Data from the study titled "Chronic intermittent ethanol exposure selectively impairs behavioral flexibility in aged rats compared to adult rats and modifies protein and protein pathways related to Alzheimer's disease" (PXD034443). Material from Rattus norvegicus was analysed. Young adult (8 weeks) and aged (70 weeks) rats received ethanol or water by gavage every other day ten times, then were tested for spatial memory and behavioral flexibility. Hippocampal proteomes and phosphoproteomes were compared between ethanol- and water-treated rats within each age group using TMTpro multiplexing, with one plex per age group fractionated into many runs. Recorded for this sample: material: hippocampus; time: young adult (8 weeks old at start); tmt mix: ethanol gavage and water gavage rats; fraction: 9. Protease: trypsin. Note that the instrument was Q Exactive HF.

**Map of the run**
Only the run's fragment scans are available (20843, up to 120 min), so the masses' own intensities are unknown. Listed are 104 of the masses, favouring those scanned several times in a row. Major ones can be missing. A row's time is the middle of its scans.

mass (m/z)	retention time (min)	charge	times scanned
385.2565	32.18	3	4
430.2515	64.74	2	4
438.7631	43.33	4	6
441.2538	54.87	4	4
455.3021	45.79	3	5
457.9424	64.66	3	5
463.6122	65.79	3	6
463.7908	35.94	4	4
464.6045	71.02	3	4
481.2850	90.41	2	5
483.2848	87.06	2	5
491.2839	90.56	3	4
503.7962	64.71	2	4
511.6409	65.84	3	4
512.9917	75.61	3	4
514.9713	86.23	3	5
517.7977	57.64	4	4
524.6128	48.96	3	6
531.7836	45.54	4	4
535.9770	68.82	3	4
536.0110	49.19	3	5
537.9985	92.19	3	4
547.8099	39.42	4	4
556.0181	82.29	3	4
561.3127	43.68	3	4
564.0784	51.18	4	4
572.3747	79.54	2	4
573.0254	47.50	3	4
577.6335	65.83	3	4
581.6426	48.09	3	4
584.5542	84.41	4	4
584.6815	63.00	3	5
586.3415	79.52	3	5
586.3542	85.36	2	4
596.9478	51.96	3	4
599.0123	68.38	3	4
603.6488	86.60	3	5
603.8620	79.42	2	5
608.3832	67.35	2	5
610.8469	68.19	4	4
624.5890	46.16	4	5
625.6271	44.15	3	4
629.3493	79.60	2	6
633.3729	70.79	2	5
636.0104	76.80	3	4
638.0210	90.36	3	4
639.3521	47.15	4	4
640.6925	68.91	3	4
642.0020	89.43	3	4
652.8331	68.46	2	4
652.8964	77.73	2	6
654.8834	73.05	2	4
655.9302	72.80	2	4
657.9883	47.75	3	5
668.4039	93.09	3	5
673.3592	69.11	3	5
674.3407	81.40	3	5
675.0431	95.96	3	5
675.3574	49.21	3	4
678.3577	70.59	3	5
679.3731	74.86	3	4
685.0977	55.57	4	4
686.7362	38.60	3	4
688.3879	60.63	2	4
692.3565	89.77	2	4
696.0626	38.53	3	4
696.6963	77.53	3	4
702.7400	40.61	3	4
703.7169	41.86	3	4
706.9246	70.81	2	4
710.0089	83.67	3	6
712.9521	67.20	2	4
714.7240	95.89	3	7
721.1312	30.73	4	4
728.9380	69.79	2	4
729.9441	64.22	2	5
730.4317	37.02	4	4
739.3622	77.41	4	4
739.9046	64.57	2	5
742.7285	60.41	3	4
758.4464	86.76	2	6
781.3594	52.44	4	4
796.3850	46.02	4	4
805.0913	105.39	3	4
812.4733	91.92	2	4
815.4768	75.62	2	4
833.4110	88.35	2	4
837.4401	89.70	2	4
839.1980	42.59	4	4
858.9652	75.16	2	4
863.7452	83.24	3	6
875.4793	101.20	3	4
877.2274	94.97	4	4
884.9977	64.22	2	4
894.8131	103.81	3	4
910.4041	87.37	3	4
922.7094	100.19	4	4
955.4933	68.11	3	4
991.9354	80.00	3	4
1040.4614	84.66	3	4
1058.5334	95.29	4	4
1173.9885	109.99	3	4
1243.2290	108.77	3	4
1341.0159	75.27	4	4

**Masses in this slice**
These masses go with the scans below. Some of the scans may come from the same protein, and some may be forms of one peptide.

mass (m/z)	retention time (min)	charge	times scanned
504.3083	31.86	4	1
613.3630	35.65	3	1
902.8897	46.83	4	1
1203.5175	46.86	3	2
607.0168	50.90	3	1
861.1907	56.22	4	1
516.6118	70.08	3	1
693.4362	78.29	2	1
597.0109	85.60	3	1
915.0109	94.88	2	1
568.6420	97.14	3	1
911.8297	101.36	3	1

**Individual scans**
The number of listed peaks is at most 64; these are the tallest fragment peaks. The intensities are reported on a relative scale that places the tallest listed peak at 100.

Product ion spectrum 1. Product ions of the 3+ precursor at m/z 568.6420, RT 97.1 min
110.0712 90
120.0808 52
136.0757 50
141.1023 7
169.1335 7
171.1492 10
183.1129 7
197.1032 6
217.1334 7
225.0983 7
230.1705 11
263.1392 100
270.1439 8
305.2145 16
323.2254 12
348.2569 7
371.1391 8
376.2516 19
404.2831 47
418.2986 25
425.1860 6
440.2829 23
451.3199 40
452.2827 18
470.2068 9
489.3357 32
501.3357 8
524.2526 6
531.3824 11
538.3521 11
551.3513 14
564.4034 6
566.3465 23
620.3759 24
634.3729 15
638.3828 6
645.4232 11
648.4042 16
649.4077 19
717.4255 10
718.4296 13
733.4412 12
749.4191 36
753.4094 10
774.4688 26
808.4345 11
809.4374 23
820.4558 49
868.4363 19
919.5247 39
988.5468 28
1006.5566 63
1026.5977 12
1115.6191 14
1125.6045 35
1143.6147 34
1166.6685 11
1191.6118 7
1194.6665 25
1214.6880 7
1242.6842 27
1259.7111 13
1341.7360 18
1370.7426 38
Putative peptide: (+304.21)-ALMEAVSHVQAPF (very strong, 99%)
Source protein: Brefeldin A-inhibited guanine nucleotide-exchange protein 1 (Arfgef1, D4A631)
Ions assigned:
110.0712 90 imm H
120.0808 52 imm F
136.0757 50 unassigned
141.1023 7 unassigned
169.1335 7 unassigned
171.1492 10 unassigned
183.1129 7 unassigned
197.1032 6 int SH-CO
217.1334 7 unassigned
225.0983 7 int SH
230.1705 11 unassigned
263.1392 100 y2
270.1439 8 unassigned
305.2145 16 cleaved tag
323.2254 12 unassigned
348.2569 7 a1
371.1391 8 unassigned
376.2516 19 b1
404.2831 47 unassigned
418.2986 25 unassigned
425.1860 6 unassigned
440.2829 23 unassigned
451.3199 40 unassigned
452.2827 18 unassigned
470.2068 9 unassigned
489.3357 32 b2
501.3357 8 unassigned
524.2526 6 unassigned
531.3824 11 unassigned
538.3521 11 unassigned
551.3513 14 unassigned
564.4034 6 unassigned
566.3465 23 unassigned
620.3759 24 b3
634.3729 15 unassigned
638.3828 6 unassigned
645.4232 11 unassigned
648.4042 16 unassigned
649.4077 19 unassigned
717.4255 10 unassigned
718.4296 13 unassigned
733.4412 12 unassigned
749.4191 36 b4
753.4094 10 unassigned
774.4688 26 unassigned
808.4345 11 unassigned
809.4374 23 unassigned
820.4558 49 b5
868.4363 19 unassigned
919.5247 39 b6
988.5468 28 b7-H2O
1006.5566 63 b7
1026.5977 12 unassigned
1115.6191 14 a8
1125.6045 35 b8-H2O
1143.6147 34 b8
1166.6685 11 unassigned
1191.6118 7 unassigned
1194.6665 25 unassigned
1214.6880 7 a9
1242.6842 27 b9
1259.7111 13 unassigned
1341.7360 18 unassigned
1370.7426 38 b10

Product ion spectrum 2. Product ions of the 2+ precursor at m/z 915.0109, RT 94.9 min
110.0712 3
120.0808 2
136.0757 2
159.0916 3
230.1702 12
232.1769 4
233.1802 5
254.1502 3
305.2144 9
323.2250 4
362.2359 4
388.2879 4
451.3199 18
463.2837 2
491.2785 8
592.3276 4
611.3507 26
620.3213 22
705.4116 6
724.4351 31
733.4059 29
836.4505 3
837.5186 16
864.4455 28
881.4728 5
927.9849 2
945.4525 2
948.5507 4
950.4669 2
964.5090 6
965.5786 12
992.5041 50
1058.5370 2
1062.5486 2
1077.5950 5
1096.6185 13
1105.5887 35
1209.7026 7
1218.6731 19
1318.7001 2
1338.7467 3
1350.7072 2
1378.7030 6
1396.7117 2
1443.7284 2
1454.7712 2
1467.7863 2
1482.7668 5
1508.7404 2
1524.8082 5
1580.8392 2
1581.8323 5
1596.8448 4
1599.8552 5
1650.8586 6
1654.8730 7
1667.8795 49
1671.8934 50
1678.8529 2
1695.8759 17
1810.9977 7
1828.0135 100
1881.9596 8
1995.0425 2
Putative peptide: (+304.21)-GEELMQILC(+57.02)K(+304.21) (very strong, 99%)
Source protein: CD34 antigen (Predicted) (Cd34, A0A0G2K983)
Ions assigned:
110.0712 3 unassigned
120.0808 2 unassigned
136.0757 2 unassigned
159.0916 3 unassigned
230.1702 12 unassigned
232.1769 4 unassigned
233.1802 5 unassigned
254.1502 3 unassigned
305.2144 9 cleaved tag
323.2250 4 unassigned
362.2359 4 b1
388.2879 4 unassigned
451.3199 18 y1
463.2837 2 a2
491.2785 8 b2
592.3276 4 a3
611.3507 26 y2
620.3213 22 b3
705.4116 6 a4
724.4351 31 y3
733.4059 29 b4
836.4505 3 a5
837.5186 16 y4
864.4455 28 b5
881.4728 5 unassigned
927.9849 2 unassigned
945.4525 2 unassigned
948.5507 4 y5-NH3
950.4669 2 unassigned
964.5090 6 a6
965.5786 12 y5
992.5041 50 b6
1058.5370 2 unassigned
1062.5486 2 unassigned
1077.5950 5 a7
1096.6185 13 y6
1105.5887 35 b7
1209.7026 7 y7
1218.6731 19 b8
1318.7001 2 unassigned
1338.7467 3 y8
1350.7072 2 a9
1378.7030 6 b9
1396.7117 2 unassigned
1443.7284 2 unassigned
1454.7712 2 unassigned
1467.7863 2 y9
1482.7668 5 unassigned
1508.7404 2 unassigned
1524.8082 5 unassigned
1580.8392 2 unassigned
1581.8323 5 unassigned
1596.8448 4 unassigned
1599.8552 5 unassigned
1650.8586 6 unassigned
1654.8730 7 unassigned
1667.8795 49 unassigned
1671.8934 50 unassigned
1678.8529 2 unassigned
1695.8759 17 unassigned
1810.9977 7 unassigned
1828.0135 100 unassigned
1881.9596 8 unassigned
1995.0425 2 unassigned

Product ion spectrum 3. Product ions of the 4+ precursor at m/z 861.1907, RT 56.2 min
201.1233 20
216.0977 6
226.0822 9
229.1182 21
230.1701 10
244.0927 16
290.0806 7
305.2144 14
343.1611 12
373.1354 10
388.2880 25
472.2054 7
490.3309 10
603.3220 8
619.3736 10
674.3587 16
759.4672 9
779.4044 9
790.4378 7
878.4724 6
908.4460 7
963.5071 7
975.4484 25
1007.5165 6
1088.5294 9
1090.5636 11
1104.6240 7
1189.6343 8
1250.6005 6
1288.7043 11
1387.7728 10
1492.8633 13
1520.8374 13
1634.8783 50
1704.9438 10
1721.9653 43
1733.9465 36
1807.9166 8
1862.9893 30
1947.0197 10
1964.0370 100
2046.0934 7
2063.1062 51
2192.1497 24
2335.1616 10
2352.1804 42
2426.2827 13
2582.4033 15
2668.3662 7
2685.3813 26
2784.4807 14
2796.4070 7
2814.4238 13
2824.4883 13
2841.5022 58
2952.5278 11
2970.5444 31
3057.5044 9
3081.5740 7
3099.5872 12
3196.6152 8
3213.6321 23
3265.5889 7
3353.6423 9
Putative peptide: VENEEGK(+304.21)C(+57.02)EVTEVNK(+304.21)LDGEASINNR (very strong, 99%)
Source protein: Activator of 90 kDa heat shock protein ATPase homolog 1 (Ahsa1, M0R811)
Ions assigned:
201.1233 20 a2
216.0977 6 int EN-CO
226.0822 9 int EN-H2O
229.1182 21 b2
230.1701 10 unassigned
244.0927 16 int EN
290.0806 7 int C(+57.02)E
305.2144 14 cleaved tag
343.1611 12 b3
373.1354 10 int ENE
388.2880 25 unassigned
472.2054 7 b4
490.3309 10 int GK(+304.21)
603.3220 8 y5
619.3736 10 int EGK(+304.21)
674.3587 16 y6
759.4672 9 unassigned
779.4044 9 int EGK(+304.21)C(+57.02)
790.4378 7 unassigned
878.4724 6 unassigned
908.4460 7 unassigned
963.5071 7 unassigned
975.4484 25 y9
1007.5165 6 unassigned
1088.5294 9 y10
1090.5636 11 b7
1104.6240 7 unassigned
1189.6343 8 unassigned
1250.6005 6 b8
1288.7043 11 unassigned
1387.7728 10 unassigned
1492.8633 13 unassigned
1520.8374 13 y11
1634.8783 50 y12
1704.9438 10 unassigned
1721.9653 43 unassigned
1733.9465 36 y13
1807.9166 8 unassigned
1862.9893 30 y14
1947.0197 10 y15-NH3
1964.0370 100 y15
2046.0934 7 y16-NH3
2063.1062 51 y16
2192.1497 24 y17
2335.1616 10 y18-NH3
2352.1804 42 y18
2426.2827 13 unassigned
2582.4033 15 unassigned
2668.3662 7 unassigned
2685.3813 26 unassigned
2784.4807 14 y19
2796.4070 7 unassigned
2814.4238 13 unassigned
2824.4883 13 y20-NH3
2841.5022 58 y20
2952.5278 11 y21-H2O
2970.5444 31 y21
3057.5044 9 unassigned
3081.5740 7 y22-H2O
3099.5872 12 y22
3196.6152 8 y23-NH3
3213.6321 23 y23
3265.5889 7 unassigned
3353.6423 9 unassigned

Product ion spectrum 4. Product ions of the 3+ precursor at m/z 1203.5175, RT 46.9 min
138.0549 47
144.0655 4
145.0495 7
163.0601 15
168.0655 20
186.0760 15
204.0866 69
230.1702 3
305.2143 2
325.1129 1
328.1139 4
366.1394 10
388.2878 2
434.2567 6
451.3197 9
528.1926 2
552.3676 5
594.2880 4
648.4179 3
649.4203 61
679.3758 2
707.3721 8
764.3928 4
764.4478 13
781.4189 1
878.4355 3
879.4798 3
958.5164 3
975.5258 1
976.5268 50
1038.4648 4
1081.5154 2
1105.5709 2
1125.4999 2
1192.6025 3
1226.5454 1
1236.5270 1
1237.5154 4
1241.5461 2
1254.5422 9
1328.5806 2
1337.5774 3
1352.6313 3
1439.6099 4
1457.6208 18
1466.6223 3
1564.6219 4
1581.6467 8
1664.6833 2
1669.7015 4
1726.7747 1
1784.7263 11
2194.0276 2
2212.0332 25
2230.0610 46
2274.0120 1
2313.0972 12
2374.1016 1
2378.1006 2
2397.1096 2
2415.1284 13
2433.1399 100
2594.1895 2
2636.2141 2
Putative peptide: (+304.21)-EC(+57.02)LGN(+1378.48)C(+57.02)SEPDDPTK(+304.21) (strong, 90%)
Source protein: Insulin receptor (Insr, P15127)
Ions assigned:
138.0549 47 HexNAc fragment
144.0655 4 HexNAc fragment
145.0495 7 unassigned
163.0601 15 unassigned
168.0655 20 HexNAc-2H2O
186.0760 15 HexNAc-H2O
204.0866 69 HexNAc
230.1702 3 unassigned
305.2143 2 cleaved tag
325.1129 1 unassigned
328.1139 4 int PDD
366.1394 10 HexHexNAc
388.2878 2 unassigned
434.2567 6 b1
451.3197 9 y1
528.1926 2 Hex2HexNAc
552.3676 5 y2
594.2880 4 b2
648.4179 3 unassigned
649.4203 61 y3
679.3758 2 a3
707.3721 8 b3
764.3928 4 b4
764.4478 13 y4
781.4189 1 unassigned
878.4355 3 b5
879.4798 3 y5
958.5164 3 y6-H2O
975.5258 1 unassigned
976.5268 50 y6
1038.4648 4 b6
1081.5154 2 unassigned
1105.5709 2 y7
1125.4999 2 b7
1192.6025 3 y8
1226.5454 1 a8
1236.5270 1 b8-H2O
1237.5154 4 b8-NH3
1241.5461 2 unassigned
1254.5422 9 b8
1328.5806 2 unassigned
1337.5774 3 unassigned
1352.6313 3 y9
1439.6099 4 unassigned
1457.6208 18 unassigned
1466.6223 3 b10
1564.6219 4 b11-NH3
1581.6467 8 b11
1664.6833 2 unassigned
1669.7015 4 unassigned
1726.7747 1 unassigned
1784.7263 11 unassigned
2194.0276 2 unassigned
2212.0332 25 unassigned
2230.0610 46 Y0
2274.0120 1 unassigned
2313.0972 12 unassigned
2374.1016 1 unassigned
2378.1006 2 unassigned
2397.1096 2 unassigned
2415.1284 13 unassigned
2433.1399 100 Y1
2594.1895 2 unassigned
2636.2141 2 Y2

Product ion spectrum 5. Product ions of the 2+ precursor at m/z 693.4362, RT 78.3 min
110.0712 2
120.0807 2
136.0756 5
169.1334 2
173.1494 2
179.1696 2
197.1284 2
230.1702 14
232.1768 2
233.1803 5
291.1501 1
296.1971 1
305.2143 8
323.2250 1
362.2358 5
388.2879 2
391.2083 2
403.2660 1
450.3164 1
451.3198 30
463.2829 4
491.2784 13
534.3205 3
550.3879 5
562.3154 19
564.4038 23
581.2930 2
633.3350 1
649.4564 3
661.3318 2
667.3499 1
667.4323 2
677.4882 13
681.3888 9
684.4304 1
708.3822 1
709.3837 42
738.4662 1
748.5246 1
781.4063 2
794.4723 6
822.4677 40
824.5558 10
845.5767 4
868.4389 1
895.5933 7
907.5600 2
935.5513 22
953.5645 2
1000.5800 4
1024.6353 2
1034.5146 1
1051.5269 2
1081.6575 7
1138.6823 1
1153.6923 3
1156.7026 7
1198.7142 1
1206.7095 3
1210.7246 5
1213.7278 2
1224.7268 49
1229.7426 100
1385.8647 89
Putative peptide: (+304.21)-GEAFILK(+304.21) (very strong, 99%)
Source protein: Alpha-1-macroglobulin (A1m, Q63041)
Ions assigned:
110.0712 2 unassigned
120.0807 2 imm F
136.0756 5 unassigned
169.1334 2 unassigned
173.1494 2 unassigned
179.1696 2 unassigned
197.1284 2 unassigned
230.1702 14 unassigned
232.1768 2 unassigned
233.1803 5 unassigned
291.1501 1 unassigned
296.1971 1 unassigned
305.2143 8 cleaved tag
323.2250 1 unassigned
362.2358 5 b1
388.2879 2 unassigned
391.2083 2 unassigned
403.2660 1 unassigned
450.3164 1 unassigned
451.3198 30 y1
463.2829 4 a2
491.2784 13 b2
534.3205 3 a3
550.3879 5 unassigned
562.3154 19 b3
564.4038 23 y2
581.2930 2 unassigned
633.3350 1 unassigned
649.4564 3 unassigned
661.3318 2 unassigned
667.3499 1 unassigned
667.4323 2 unassigned
677.4882 13 y3
681.3888 9 a4
684.4304 1 prec-H2O++
708.3822 1 unassigned
709.3837 42 b4
738.4662 1 unassigned
748.5246 1 unassigned
781.4063 2 unassigned
794.4723 6 a5
822.4677 40 b5
824.5558 10 y4
845.5767 4 unassigned
868.4389 1 unassigned
895.5933 7 y5
907.5600 2 a6
935.5513 22 b6
953.5645 2 unassigned
1000.5800 4 unassigned
1024.6353 2 y6
1034.5146 1 unassigned
1051.5269 2 unassigned
1081.6575 7 unassigned
1138.6823 1 unassigned
1153.6923 3 unassigned
1156.7026 7 unassigned
1198.7142 1 unassigned
1206.7095 3 unassigned
1210.7246 5 unassigned
1213.7278 2 unassigned
1224.7268 49 unassigned
1229.7426 100 unassigned
1385.8647 89 prec

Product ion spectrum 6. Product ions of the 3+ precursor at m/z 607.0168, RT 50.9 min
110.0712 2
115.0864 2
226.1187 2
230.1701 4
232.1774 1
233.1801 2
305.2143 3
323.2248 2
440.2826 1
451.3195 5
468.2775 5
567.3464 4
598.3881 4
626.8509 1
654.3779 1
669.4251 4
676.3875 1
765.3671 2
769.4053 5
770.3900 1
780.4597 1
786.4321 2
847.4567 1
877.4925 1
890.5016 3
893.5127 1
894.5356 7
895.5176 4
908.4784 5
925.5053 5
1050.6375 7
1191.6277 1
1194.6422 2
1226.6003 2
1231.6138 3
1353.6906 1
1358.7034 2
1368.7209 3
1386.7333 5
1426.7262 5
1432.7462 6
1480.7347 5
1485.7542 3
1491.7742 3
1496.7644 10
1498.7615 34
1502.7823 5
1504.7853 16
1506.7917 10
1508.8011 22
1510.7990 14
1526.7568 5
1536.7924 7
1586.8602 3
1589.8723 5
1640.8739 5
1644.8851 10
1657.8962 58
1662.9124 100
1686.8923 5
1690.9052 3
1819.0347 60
Putative peptide: (+304.21)-YVSDRPQAFK(+304.21) (strong, 90%)
Source protein: Brefeldin A-inhibited guanine nucleotide-exchange protein 1 (Arfgef1, D4A631)
Ions assigned:
110.0712 2 unassigned
115.0864 2 unassigned
226.1187 2 unassigned
230.1701 4 unassigned
232.1774 1 unassigned
233.1801 2 unassigned
305.2143 3 cleaved tag
323.2248 2 unassigned
440.2826 1 a1
451.3195 5 y1
468.2775 5 b1
567.3464 4 b2
598.3881 4 y2
626.8509 1 y8++
654.3779 1 b3
669.4251 4 y3
676.3875 1 y9++
765.3671 2 unassigned
769.4053 5 b4
770.3900 1 unassigned
780.4597 1 y4-NH3
786.4321 2 unassigned
847.4567 1 unassigned
877.4925 1 unassigned
890.5016 3 unassigned
893.5127 1 unassigned
894.5356 7 y5
895.5176 4 unassigned
908.4784 5 b5-NH3
925.5053 5 b5
1050.6375 7 y6
1191.6277 1 unassigned
1194.6422 2 unassigned
1226.6003 2 unassigned
1231.6138 3 unassigned
1353.6906 1 unassigned
1358.7034 2 unassigned
1368.7209 3 b9
1386.7333 5 unassigned
1426.7262 5 unassigned
1432.7462 6 unassigned
1480.7347 5 unassigned
1485.7542 3 unassigned
1491.7742 3 unassigned
1496.7644 10 unassigned
1498.7615 34 unassigned
1502.7823 5 unassigned
1504.7853 16 unassigned
1506.7917 10 unassigned
1508.8011 22 unassigned
1510.7990 14 unassigned
1526.7568 5 unassigned
1536.7924 7 unassigned
1586.8602 3 unassigned
1589.8723 5 unassigned
1640.8739 5 unassigned
1644.8851 10 unassigned
1657.8962 58 unassigned
1662.9124 100 unassigned
1686.8923 5 unassigned
1690.9052 3 unassigned
1819.0347 60 prec

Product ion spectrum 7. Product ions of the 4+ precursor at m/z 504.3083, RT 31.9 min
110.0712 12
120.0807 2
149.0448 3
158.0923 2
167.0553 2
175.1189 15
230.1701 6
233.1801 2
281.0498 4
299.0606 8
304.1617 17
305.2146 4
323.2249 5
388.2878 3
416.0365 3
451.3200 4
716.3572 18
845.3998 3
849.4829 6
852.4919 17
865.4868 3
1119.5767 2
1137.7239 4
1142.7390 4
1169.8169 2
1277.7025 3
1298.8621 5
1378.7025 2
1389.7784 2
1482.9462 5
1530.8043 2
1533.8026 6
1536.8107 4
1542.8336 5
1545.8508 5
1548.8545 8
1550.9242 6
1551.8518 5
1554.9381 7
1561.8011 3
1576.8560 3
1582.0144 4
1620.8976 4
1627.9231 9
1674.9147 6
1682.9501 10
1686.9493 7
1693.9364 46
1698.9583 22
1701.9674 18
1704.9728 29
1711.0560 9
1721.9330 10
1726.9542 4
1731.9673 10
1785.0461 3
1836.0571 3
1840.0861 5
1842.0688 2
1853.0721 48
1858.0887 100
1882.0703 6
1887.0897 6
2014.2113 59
Putative peptide: (+304.21)-K(+304.21)K(+304.21)EPSVEER (strong, 90%)
Source protein: Hepatoma-derived growth factor-related protein 2 (Hdgfl2, Q925G1)
Ions assigned:
110.0712 12 unassigned
120.0807 2 unassigned
149.0448 3 unassigned
158.0923 2 y1-NH3
167.0553 2 unassigned
175.1189 15 y1
230.1701 6 unassigned
233.1801 2 unassigned
281.0498 4 unassigned
299.0606 8 unassigned
304.1617 17 y2
305.2146 4 cleaved tag
323.2249 5 unassigned
388.2878 3 unassigned
416.0365 3 unassigned
451.3200 4 unassigned
716.3572 18 y6
845.3998 3 y7
849.4829 6 unassigned
852.4919 17 unassigned
865.4868 3 unassigned
1119.5767 2 unassigned
1137.7239 4 unassigned
1142.7390 4 unassigned
1169.8169 2 b2
1277.7025 3 y8
1298.8621 5 b3
1378.7025 2 unassigned
1389.7784 2 unassigned
1482.9462 5 b5
1530.8043 2 unassigned
1533.8026 6 unassigned
1536.8107 4 unassigned
1542.8336 5 unassigned
1545.8508 5 unassigned
1548.8545 8 unassigned
1550.9242 6 unassigned
1551.8518 5 unassigned
1554.9381 7 unassigned
1561.8011 3 unassigned
1576.8560 3 unassigned
1582.0144 4 b6
1620.8976 4 unassigned
1627.9231 9 unassigned
1674.9147 6 unassigned
1682.9501 10 unassigned
1686.9493 7 unassigned
1693.9364 46 unassigned
1698.9583 22 unassigned
1701.9674 18 unassigned
1704.9728 29 unassigned
1711.0560 9 b7
1721.9330 10 unassigned
1726.9542 4 unassigned
1731.9673 10 unassigned
1785.0461 3 unassigned
1836.0571 3 unassigned
1840.0861 5 b8
1842.0688 2 unassigned
1853.0721 48 unassigned
1858.0887 100 unassigned
1882.0703 6 unassigned
1887.0897 6 unassigned
2014.2113 59 prec

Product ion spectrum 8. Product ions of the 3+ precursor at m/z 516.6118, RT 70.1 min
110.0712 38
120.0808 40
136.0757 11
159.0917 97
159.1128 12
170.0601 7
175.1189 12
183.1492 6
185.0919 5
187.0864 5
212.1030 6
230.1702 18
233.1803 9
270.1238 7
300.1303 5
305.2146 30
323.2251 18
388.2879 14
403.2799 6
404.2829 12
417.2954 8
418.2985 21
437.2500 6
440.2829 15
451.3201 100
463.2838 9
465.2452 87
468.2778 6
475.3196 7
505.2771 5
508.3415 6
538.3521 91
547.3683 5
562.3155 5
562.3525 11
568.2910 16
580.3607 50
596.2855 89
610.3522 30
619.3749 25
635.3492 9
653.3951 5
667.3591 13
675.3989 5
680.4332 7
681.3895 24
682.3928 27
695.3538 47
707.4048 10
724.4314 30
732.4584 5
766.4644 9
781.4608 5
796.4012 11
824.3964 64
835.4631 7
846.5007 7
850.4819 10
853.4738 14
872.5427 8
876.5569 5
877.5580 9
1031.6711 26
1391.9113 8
Putative peptide: (+304.21)-C(+57.02)MVEWSK(+304.21) (very strong, 99%)
Source protein: Brefeldin A-inhibited guanine nucleotide-exchange protein 1 (Arfgef1, D4A631) (or a close relative)
Ions assigned:
110.0712 38 unassigned
120.0808 40 unassigned
136.0757 11 unassigned
159.0917 97 imm W
159.1128 12 unassigned
170.0601 7 unassigned
175.1189 12 unassigned
183.1492 6 unassigned
185.0919 5 unassigned
187.0864 5 unassigned
212.1030 6 unassigned
230.1702 18 unassigned
233.1803 9 unassigned
270.1238 7 unassigned
300.1303 5 unassigned
305.2146 30 cleaved tag
323.2251 18 unassigned
388.2879 14 unassigned
403.2799 6 unassigned
404.2829 12 unassigned
417.2954 8 unassigned
418.2985 21 unassigned
437.2500 6 a1
440.2829 15 unassigned
451.3201 100 y1
463.2838 9 unassigned
465.2452 87 b1
468.2778 6 unassigned
475.3196 7 unassigned
505.2771 5 unassigned
508.3415 6 unassigned
538.3521 91 y2
547.3683 5 unassigned
562.3155 5 unassigned
562.3525 11 unassigned
568.2910 16 a2
580.3607 50 unassigned
596.2855 89 b2
610.3522 30 unassigned
619.3749 25 unassigned
635.3492 9 unassigned
653.3951 5 unassigned
667.3591 13 a3
675.3989 5 unassigned
680.4332 7 unassigned
681.3895 24 unassigned
682.3928 27 unassigned
695.3538 47 b3
707.4048 10 y3-NH3
724.4314 30 y3
732.4584 5 unassigned
766.4644 9 unassigned
781.4608 5 unassigned
796.4012 11 a4
824.3964 64 b4
835.4631 7 y4-H2O
846.5007 7 unassigned
850.4819 10 unassigned
853.4738 14 y4
872.5427 8 unassigned
876.5569 5 unassigned
877.5580 9 unassigned
1031.6711 26 unassigned
1391.9113 8 unassigned

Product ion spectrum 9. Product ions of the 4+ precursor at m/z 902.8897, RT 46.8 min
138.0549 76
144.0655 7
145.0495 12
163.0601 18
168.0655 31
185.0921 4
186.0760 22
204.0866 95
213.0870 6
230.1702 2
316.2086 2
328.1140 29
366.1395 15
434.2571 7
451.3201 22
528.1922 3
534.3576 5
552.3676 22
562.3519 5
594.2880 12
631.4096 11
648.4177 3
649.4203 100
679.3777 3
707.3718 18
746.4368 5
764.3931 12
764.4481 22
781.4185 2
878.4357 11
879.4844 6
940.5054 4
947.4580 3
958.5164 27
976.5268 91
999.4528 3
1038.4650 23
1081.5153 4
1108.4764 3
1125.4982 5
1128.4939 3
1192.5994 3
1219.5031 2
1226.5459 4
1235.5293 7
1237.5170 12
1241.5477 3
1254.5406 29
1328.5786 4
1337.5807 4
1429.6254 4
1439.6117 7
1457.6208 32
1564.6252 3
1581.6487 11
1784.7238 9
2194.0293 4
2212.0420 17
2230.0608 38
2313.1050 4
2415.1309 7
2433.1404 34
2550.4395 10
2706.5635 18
Putative peptide: (+304.21)-EC(+57.02)LGN(+1378.48)C(+57.02)SEPDDPTK(+304.21) (strong, 90%)
Source protein: Insulin receptor (Insr, P15127)
Ions assigned:
138.0549 76 HexNAc fragment
144.0655 7 HexNAc fragment
145.0495 12 unassigned
163.0601 18 unassigned
168.0655 31 HexNAc-2H2O
185.0921 4 int PD-CO
186.0760 22 HexNAc-H2O
204.0866 95 HexNAc
213.0870 6 int PD
230.1702 2 unassigned
316.2086 2 y3-H2O++
328.1140 29 int PDD
366.1395 15 HexHexNAc
434.2571 7 b1
451.3201 22 y1
528.1922 3 Hex2HexNAc
534.3576 5 y2-H2O
552.3676 22 y2
562.3519 5 unassigned
594.2880 12 b2
631.4096 11 y3-H2O
648.4177 3 unassigned
649.4203 100 y3
679.3777 3 a3
707.3718 18 b3
746.4368 5 y4-H2O
764.3931 12 b4
764.4481 22 y4
781.4185 2 unassigned
878.4357 11 b5
879.4844 6 unassigned
940.5054 4 unassigned
947.4580 3 unassigned
958.5164 27 y6-H2O
976.5268 91 y6
999.4528 3 unassigned
1038.4650 23 b6
1081.5153 4 unassigned
1108.4764 3 b7-NH3
1125.4982 5 b7
1128.4939 3 unassigned
1192.5994 3 y8
1219.5031 2 unassigned
1226.5459 4 a8
1235.5293 7 unassigned
1237.5170 12 b8-NH3
1241.5477 3 unassigned
1254.5406 29 b8
1328.5786 4 unassigned
1337.5807 4 unassigned
1429.6254 4 unassigned
1439.6117 7 unassigned
1457.6208 32 unassigned
1564.6252 3 b11-NH3
1581.6487 11 b11
1784.7238 9 unassigned
2194.0293 4 unassigned
2212.0420 17 unassigned
2230.0608 38 Y0
2313.1050 4 unassigned
2415.1309 7 unassigned
2433.1404 34 Y1
2550.4395 10 unassigned
2706.5635 18 unassigned

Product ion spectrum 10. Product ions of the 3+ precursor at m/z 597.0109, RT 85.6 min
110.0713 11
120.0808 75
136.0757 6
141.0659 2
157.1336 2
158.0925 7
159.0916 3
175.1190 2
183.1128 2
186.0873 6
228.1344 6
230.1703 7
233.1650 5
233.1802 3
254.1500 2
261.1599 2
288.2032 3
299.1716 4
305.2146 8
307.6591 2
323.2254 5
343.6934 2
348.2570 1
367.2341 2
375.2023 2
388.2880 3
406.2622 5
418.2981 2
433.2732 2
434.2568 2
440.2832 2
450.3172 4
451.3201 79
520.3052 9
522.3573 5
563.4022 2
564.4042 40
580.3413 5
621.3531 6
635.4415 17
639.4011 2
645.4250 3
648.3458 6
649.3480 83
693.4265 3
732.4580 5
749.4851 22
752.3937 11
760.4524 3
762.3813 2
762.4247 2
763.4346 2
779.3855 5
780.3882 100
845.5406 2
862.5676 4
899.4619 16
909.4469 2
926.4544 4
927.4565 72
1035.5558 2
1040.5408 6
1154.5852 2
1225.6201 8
Putative peptide: (+304.21)-TNEMFINAIK(+304.21) (very strong, 99%)
Source protein: Brefeldin A-inhibited guanine nucleotide-exchange protein 1 (Arfgef1, D4A631)
Ions assigned:
110.0713 11 unassigned
120.0808 75 imm F
136.0757 6 unassigned
141.0659 2 unassigned
157.1336 2 unassigned
158.0925 7 int NA-CO
159.0916 3 unassigned
175.1190 2 unassigned
183.1128 2 unassigned
186.0873 6 int NA
228.1344 6 int IN
230.1703 7 unassigned
233.1650 5 int FI-CO
233.1802 3 unassigned
254.1500 2 unassigned
261.1599 2 int FI
288.2032 3 unassigned
299.1716 4 int INA
305.2146 8 cleaved tag
307.6591 2 unassigned
323.2254 5 unassigned
343.6934 2 unassigned
348.2570 1 unassigned
367.2341 2 unassigned
375.2023 2 int FIN
388.2880 3 unassigned
406.2622 5 b1
418.2981 2 unassigned
433.2732 2 unassigned
434.2568 2 unassigned
440.2832 2 unassigned
450.3172 4 unassigned
451.3201 79 y1
520.3052 9 b2
522.3573 5 unassigned
563.4022 2 unassigned
564.4042 40 y2
580.3413 5 unassigned
621.3531 6 a3
635.4415 17 y3
639.4011 2 unassigned
645.4250 3 unassigned
648.3458 6 unassigned
649.3480 83 b3
693.4265 3 unassigned
732.4580 5 y4-NH3
749.4851 22 y4
752.3937 11 a4
760.4524 3 unassigned
762.3813 2 b4-H2O
762.4247 2 unassigned
763.4346 2 unassigned
779.3855 5 unassigned
780.3882 100 b4
845.5406 2 y5-NH3
862.5676 4 y5
899.4619 16 a5
909.4469 2 b5-H2O
926.4544 4 unassigned
927.4565 72 b5
1035.5558 2 unassigned
1040.5408 6 b6
1154.5852 2 b7
1225.6201 8 b8

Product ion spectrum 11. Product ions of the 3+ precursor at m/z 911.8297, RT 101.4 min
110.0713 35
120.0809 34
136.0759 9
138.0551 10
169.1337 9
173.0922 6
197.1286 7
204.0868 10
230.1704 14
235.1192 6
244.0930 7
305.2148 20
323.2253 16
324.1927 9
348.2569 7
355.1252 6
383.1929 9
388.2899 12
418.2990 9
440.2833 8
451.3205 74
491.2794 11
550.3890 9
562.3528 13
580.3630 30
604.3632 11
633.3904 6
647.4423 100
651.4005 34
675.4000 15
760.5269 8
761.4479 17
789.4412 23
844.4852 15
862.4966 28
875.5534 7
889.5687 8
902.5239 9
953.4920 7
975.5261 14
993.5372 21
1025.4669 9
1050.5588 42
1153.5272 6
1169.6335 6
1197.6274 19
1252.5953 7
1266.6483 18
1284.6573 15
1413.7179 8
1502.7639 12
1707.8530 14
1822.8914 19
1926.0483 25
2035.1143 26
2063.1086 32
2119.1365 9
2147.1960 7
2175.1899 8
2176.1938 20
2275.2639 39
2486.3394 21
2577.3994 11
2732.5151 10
Putative peptide: (+304.21)-LTNQTMGFSFAVEQDIPVK(+304.21) (very strong, 99%)
Source protein: Alpha-1-macroglobulin (A1m, Q63041)
Ions assigned:
110.0713 35 unassigned
120.0809 34 imm F
136.0759 9 unassigned
138.0551 10 unassigned
169.1337 9 int PV-CO
173.0922 6 unassigned
197.1286 7 int PV
204.0868 10 unassigned
230.1704 14 unassigned
235.1192 6 unassigned
244.0930 7 int QD
305.2148 20 cleaved tag
323.2253 16 unassigned
324.1927 9 unassigned
348.2569 7 unassigned
355.1252 6 unassigned
383.1929 9 unassigned
388.2899 12 unassigned
418.2990 9 b1
440.2833 8 unassigned
451.3205 74 y1
491.2794 11 unassigned
550.3890 9 y2
562.3528 13 unassigned
580.3630 30 unassigned
604.3632 11 unassigned
633.3904 6 b3
647.4423 100 y3
651.4005 34 unassigned
675.4000 15 unassigned
760.5269 8 y4
761.4479 17 b4
789.4412 23 unassigned
844.4852 15 b5-H2O
862.4966 28 b5
875.5534 7 y5
889.5687 8 unassigned
902.5239 9 unassigned
953.4920 7 unassigned
975.5261 14 b6-H2O
993.5372 21 b6
1025.4669 9 unassigned
1050.5588 42 b7
1153.5272 6 unassigned
1169.6335 6 a8
1197.6274 19 b8
1252.5953 7 unassigned
1266.6483 18 b9-H2O
1284.6573 15 b9
1413.7179 8 b10-H2O
1502.7639 12 b11
1707.8530 14 unassigned
1822.8914 19 unassigned
1926.0483 25 unassigned
2035.1143 26 unassigned
2063.1086 32 unassigned
2119.1365 9 unassigned
2147.1960 7 unassigned
2175.1899 8 unassigned
2176.1938 20 unassigned
2275.2639 39 unassigned
2486.3394 21 unassigned
2577.3994 11 unassigned
2732.5151 10 unassigned

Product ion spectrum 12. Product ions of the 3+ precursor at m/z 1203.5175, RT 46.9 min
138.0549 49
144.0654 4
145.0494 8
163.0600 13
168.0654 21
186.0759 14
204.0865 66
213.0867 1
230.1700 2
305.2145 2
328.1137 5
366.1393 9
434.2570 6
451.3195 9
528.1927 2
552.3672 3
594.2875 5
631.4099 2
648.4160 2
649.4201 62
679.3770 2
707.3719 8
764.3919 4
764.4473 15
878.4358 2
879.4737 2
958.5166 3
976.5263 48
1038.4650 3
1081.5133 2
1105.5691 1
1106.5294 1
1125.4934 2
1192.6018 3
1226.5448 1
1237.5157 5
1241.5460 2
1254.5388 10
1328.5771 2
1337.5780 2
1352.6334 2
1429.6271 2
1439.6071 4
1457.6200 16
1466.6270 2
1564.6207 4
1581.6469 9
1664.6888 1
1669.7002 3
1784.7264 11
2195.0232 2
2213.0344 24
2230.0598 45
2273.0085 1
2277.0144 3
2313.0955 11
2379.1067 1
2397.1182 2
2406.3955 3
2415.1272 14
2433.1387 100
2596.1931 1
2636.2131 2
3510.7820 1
Putative peptide: (+304.21)-EC(+57.02)LGN(+1378.48)C(+57.02)SEPDDPTK(+304.21) (strong, 90%)
Source protein: Insulin receptor (Insr, P15127)
Ions assigned:
138.0549 49 HexNAc fragment
144.0654 4 HexNAc fragment
145.0494 8 unassigned
163.0600 13 unassigned
168.0654 21 HexNAc-2H2O
186.0759 14 HexNAc-H2O
204.0865 66 HexNAc
213.0867 1 int PD
230.1700 2 unassigned
305.2145 2 cleaved tag
328.1137 5 int PDD
366.1393 9 HexHexNAc
434.2570 6 b1
451.3195 9 y1
528.1927 2 Hex2HexNAc
552.3672 3 y2
594.2875 5 b2
631.4099 2 y3-H2O
648.4160 2 unassigned
649.4201 62 y3
679.3770 2 a3
707.3719 8 b3
764.3919 4 b4
764.4473 15 y4
878.4358 2 b5
879.4737 2 y5
958.5166 3 y6-H2O
976.5263 48 y6
1038.4650 3 b6
1081.5133 2 unassigned
1105.5691 1 y7
1106.5294 1 unassigned
1125.4934 2 b7
1192.6018 3 y8
1226.5448 1 a8
1237.5157 5 b8-NH3
1241.5460 2 unassigned
1254.5388 10 b8
1328.5771 2 unassigned
1337.5780 2 unassigned
1352.6334 2 y9
1429.6271 2 unassigned
1439.6071 4 unassigned
1457.6200 16 unassigned
1466.6270 2 b10
1564.6207 4 b11-NH3
1581.6469 9 b11
1664.6888 1 unassigned
1669.7002 3 unassigned
1784.7264 11 unassigned
2195.0232 2 unassigned
2213.0344 24 unassigned
2230.0598 45 Y0
2273.0085 1 unassigned
2277.0144 3 unassigned
2313.0955 11 unassigned
2379.1067 1 unassigned
2397.1182 2 unassigned
2406.3955 3 unassigned
2415.1272 14 unassigned
2433.1387 100 Y1
2596.1931 1 unassigned
2636.2131 2 Y2
3510.7820 1 unassigned

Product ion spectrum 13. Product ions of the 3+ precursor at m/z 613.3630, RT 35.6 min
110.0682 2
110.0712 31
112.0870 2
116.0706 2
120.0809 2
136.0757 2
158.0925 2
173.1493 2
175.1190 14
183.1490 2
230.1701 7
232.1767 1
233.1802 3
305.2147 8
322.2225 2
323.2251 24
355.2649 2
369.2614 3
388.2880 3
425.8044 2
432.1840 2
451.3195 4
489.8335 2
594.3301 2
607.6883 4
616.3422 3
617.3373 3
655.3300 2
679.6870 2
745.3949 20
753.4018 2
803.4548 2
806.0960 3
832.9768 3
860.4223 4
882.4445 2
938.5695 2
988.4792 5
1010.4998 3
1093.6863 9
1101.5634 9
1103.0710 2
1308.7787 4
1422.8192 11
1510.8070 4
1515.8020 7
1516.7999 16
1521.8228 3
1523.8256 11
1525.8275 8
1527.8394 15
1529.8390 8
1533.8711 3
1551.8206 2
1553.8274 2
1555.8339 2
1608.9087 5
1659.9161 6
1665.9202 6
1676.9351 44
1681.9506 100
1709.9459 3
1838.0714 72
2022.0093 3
Putative peptide: (+304.21)-K(+304.21)LQDQSNIQR (very strong, 99%)
Source protein: Alpha-1-macroglobulin (A1m, Q63041)
Ions assigned:
110.0682 2 unassigned
110.0712 31 unassigned
112.0870 2 imm R-NH3
116.0706 2 unassigned
120.0809 2 unassigned
136.0757 2 unassigned
158.0925 2 y1-NH3
173.1493 2 unassigned
175.1190 14 y1
183.1490 2 unassigned
230.1701 7 unassigned
232.1767 1 unassigned
233.1802 3 unassigned
305.2147 8 cleaved tag
322.2225 2 unassigned
323.2251 24 unassigned
355.2649 2 unassigned
369.2614 3 b1++
388.2880 3 unassigned
425.8044 2 b2++
432.1840 2 unassigned
451.3195 4 unassigned
489.8335 2 b3++
594.3301 2 unassigned
607.6883 4 prec-NH3+++
616.3422 3 unassigned
617.3373 3 y5
655.3300 2 unassigned
679.6870 2 unassigned
745.3949 20 y6
753.4018 2 unassigned
803.4548 2 unassigned
806.0960 3 unassigned
832.9768 3 unassigned
860.4223 4 y7
882.4445 2 unassigned
938.5695 2 unassigned
988.4792 5 y8
1010.4998 3 unassigned
1093.6863 9 b4
1101.5634 9 y9
1103.0710 2 unassigned
1308.7787 4 b6
1422.8192 11 b7
1510.8070 4 unassigned
1515.8020 7 unassigned
1516.7999 16 unassigned
1521.8228 3 unassigned
1523.8256 11 unassigned
1525.8275 8 unassigned
1527.8394 15 unassigned
1529.8390 8 unassigned
1533.8711 3 unassigned
1551.8206 2 unassigned
1553.8274 2 unassigned
1555.8339 2 unassigned
1608.9087 5 unassigned
1659.9161 6 unassigned
1665.9202 6 unassigned
1676.9351 44 unassigned
1681.9506 100 unassigned
1709.9459 3 unassigned
1838.0714 72 prec
2022.0093 3 unassigned

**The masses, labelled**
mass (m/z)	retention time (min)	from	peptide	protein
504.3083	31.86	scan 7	(+304.21)-K(+304.21)K(+304.21)EPSVEER	Hdgfl2
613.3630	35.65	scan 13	(+304.21)-K(+304.21)LQDQSNIQR	A1m
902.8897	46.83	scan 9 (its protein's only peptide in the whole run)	(+304.21)-EC(+57.02)LGN(+1378.48)C(+57.02)SEPDDPTK(+304.21)	Insr (rests on one peptide)
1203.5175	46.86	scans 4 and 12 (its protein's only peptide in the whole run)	(+304.21)-EC(+57.02)LGN(+1378.48)C(+57.02)SEPDDPTK(+304.21)	Insr (rests on one peptide)
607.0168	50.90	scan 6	(+304.21)-YVSDRPQAFK(+304.21)	Arfgef1
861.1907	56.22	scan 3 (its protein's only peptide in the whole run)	VENEEGK(+304.21)C(+57.02)EVTEVNK(+304.21)LDGEASINNR	Ahsa1 (rests on one peptide)
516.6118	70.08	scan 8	(+304.21)-C(+57.02)MVEWSK(+304.21)	Arfgef1 (or a close relative)
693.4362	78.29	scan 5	(+304.21)-GEAFILK(+304.21)	A1m
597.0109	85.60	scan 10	(+304.21)-TNEMFINAIK(+304.21)	Arfgef1
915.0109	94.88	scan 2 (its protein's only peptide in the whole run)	(+304.21)-GEELMQILC(+57.02)K(+304.21)	Cd34 (rests on one peptide)
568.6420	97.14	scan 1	(+304.21)-ALMEAVSHVQAPF	Arfgef1
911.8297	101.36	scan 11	(+304.21)-LTNQTMGFSFAVEQDIPVK(+304.21)	A1m

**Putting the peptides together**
- Scans 1, 6, 8 and 10: 4 peptides of Brefeldin A-inhibited guanine nucleotide-exchange protein 1 (Arfgef1, D4A631). These scans cover residues 470-479, 619-625, 921-933 and 1350-1359 of its 1846 residues. 1 of the peptides could also come from a close relative.
- Scans 5, 11 and 13: 3 peptides of Alpha-1-macroglobulin (A1m, Q63041). These scans cover residues 819-825, 1422-1431 and 1446-1464 of its 1500 residues.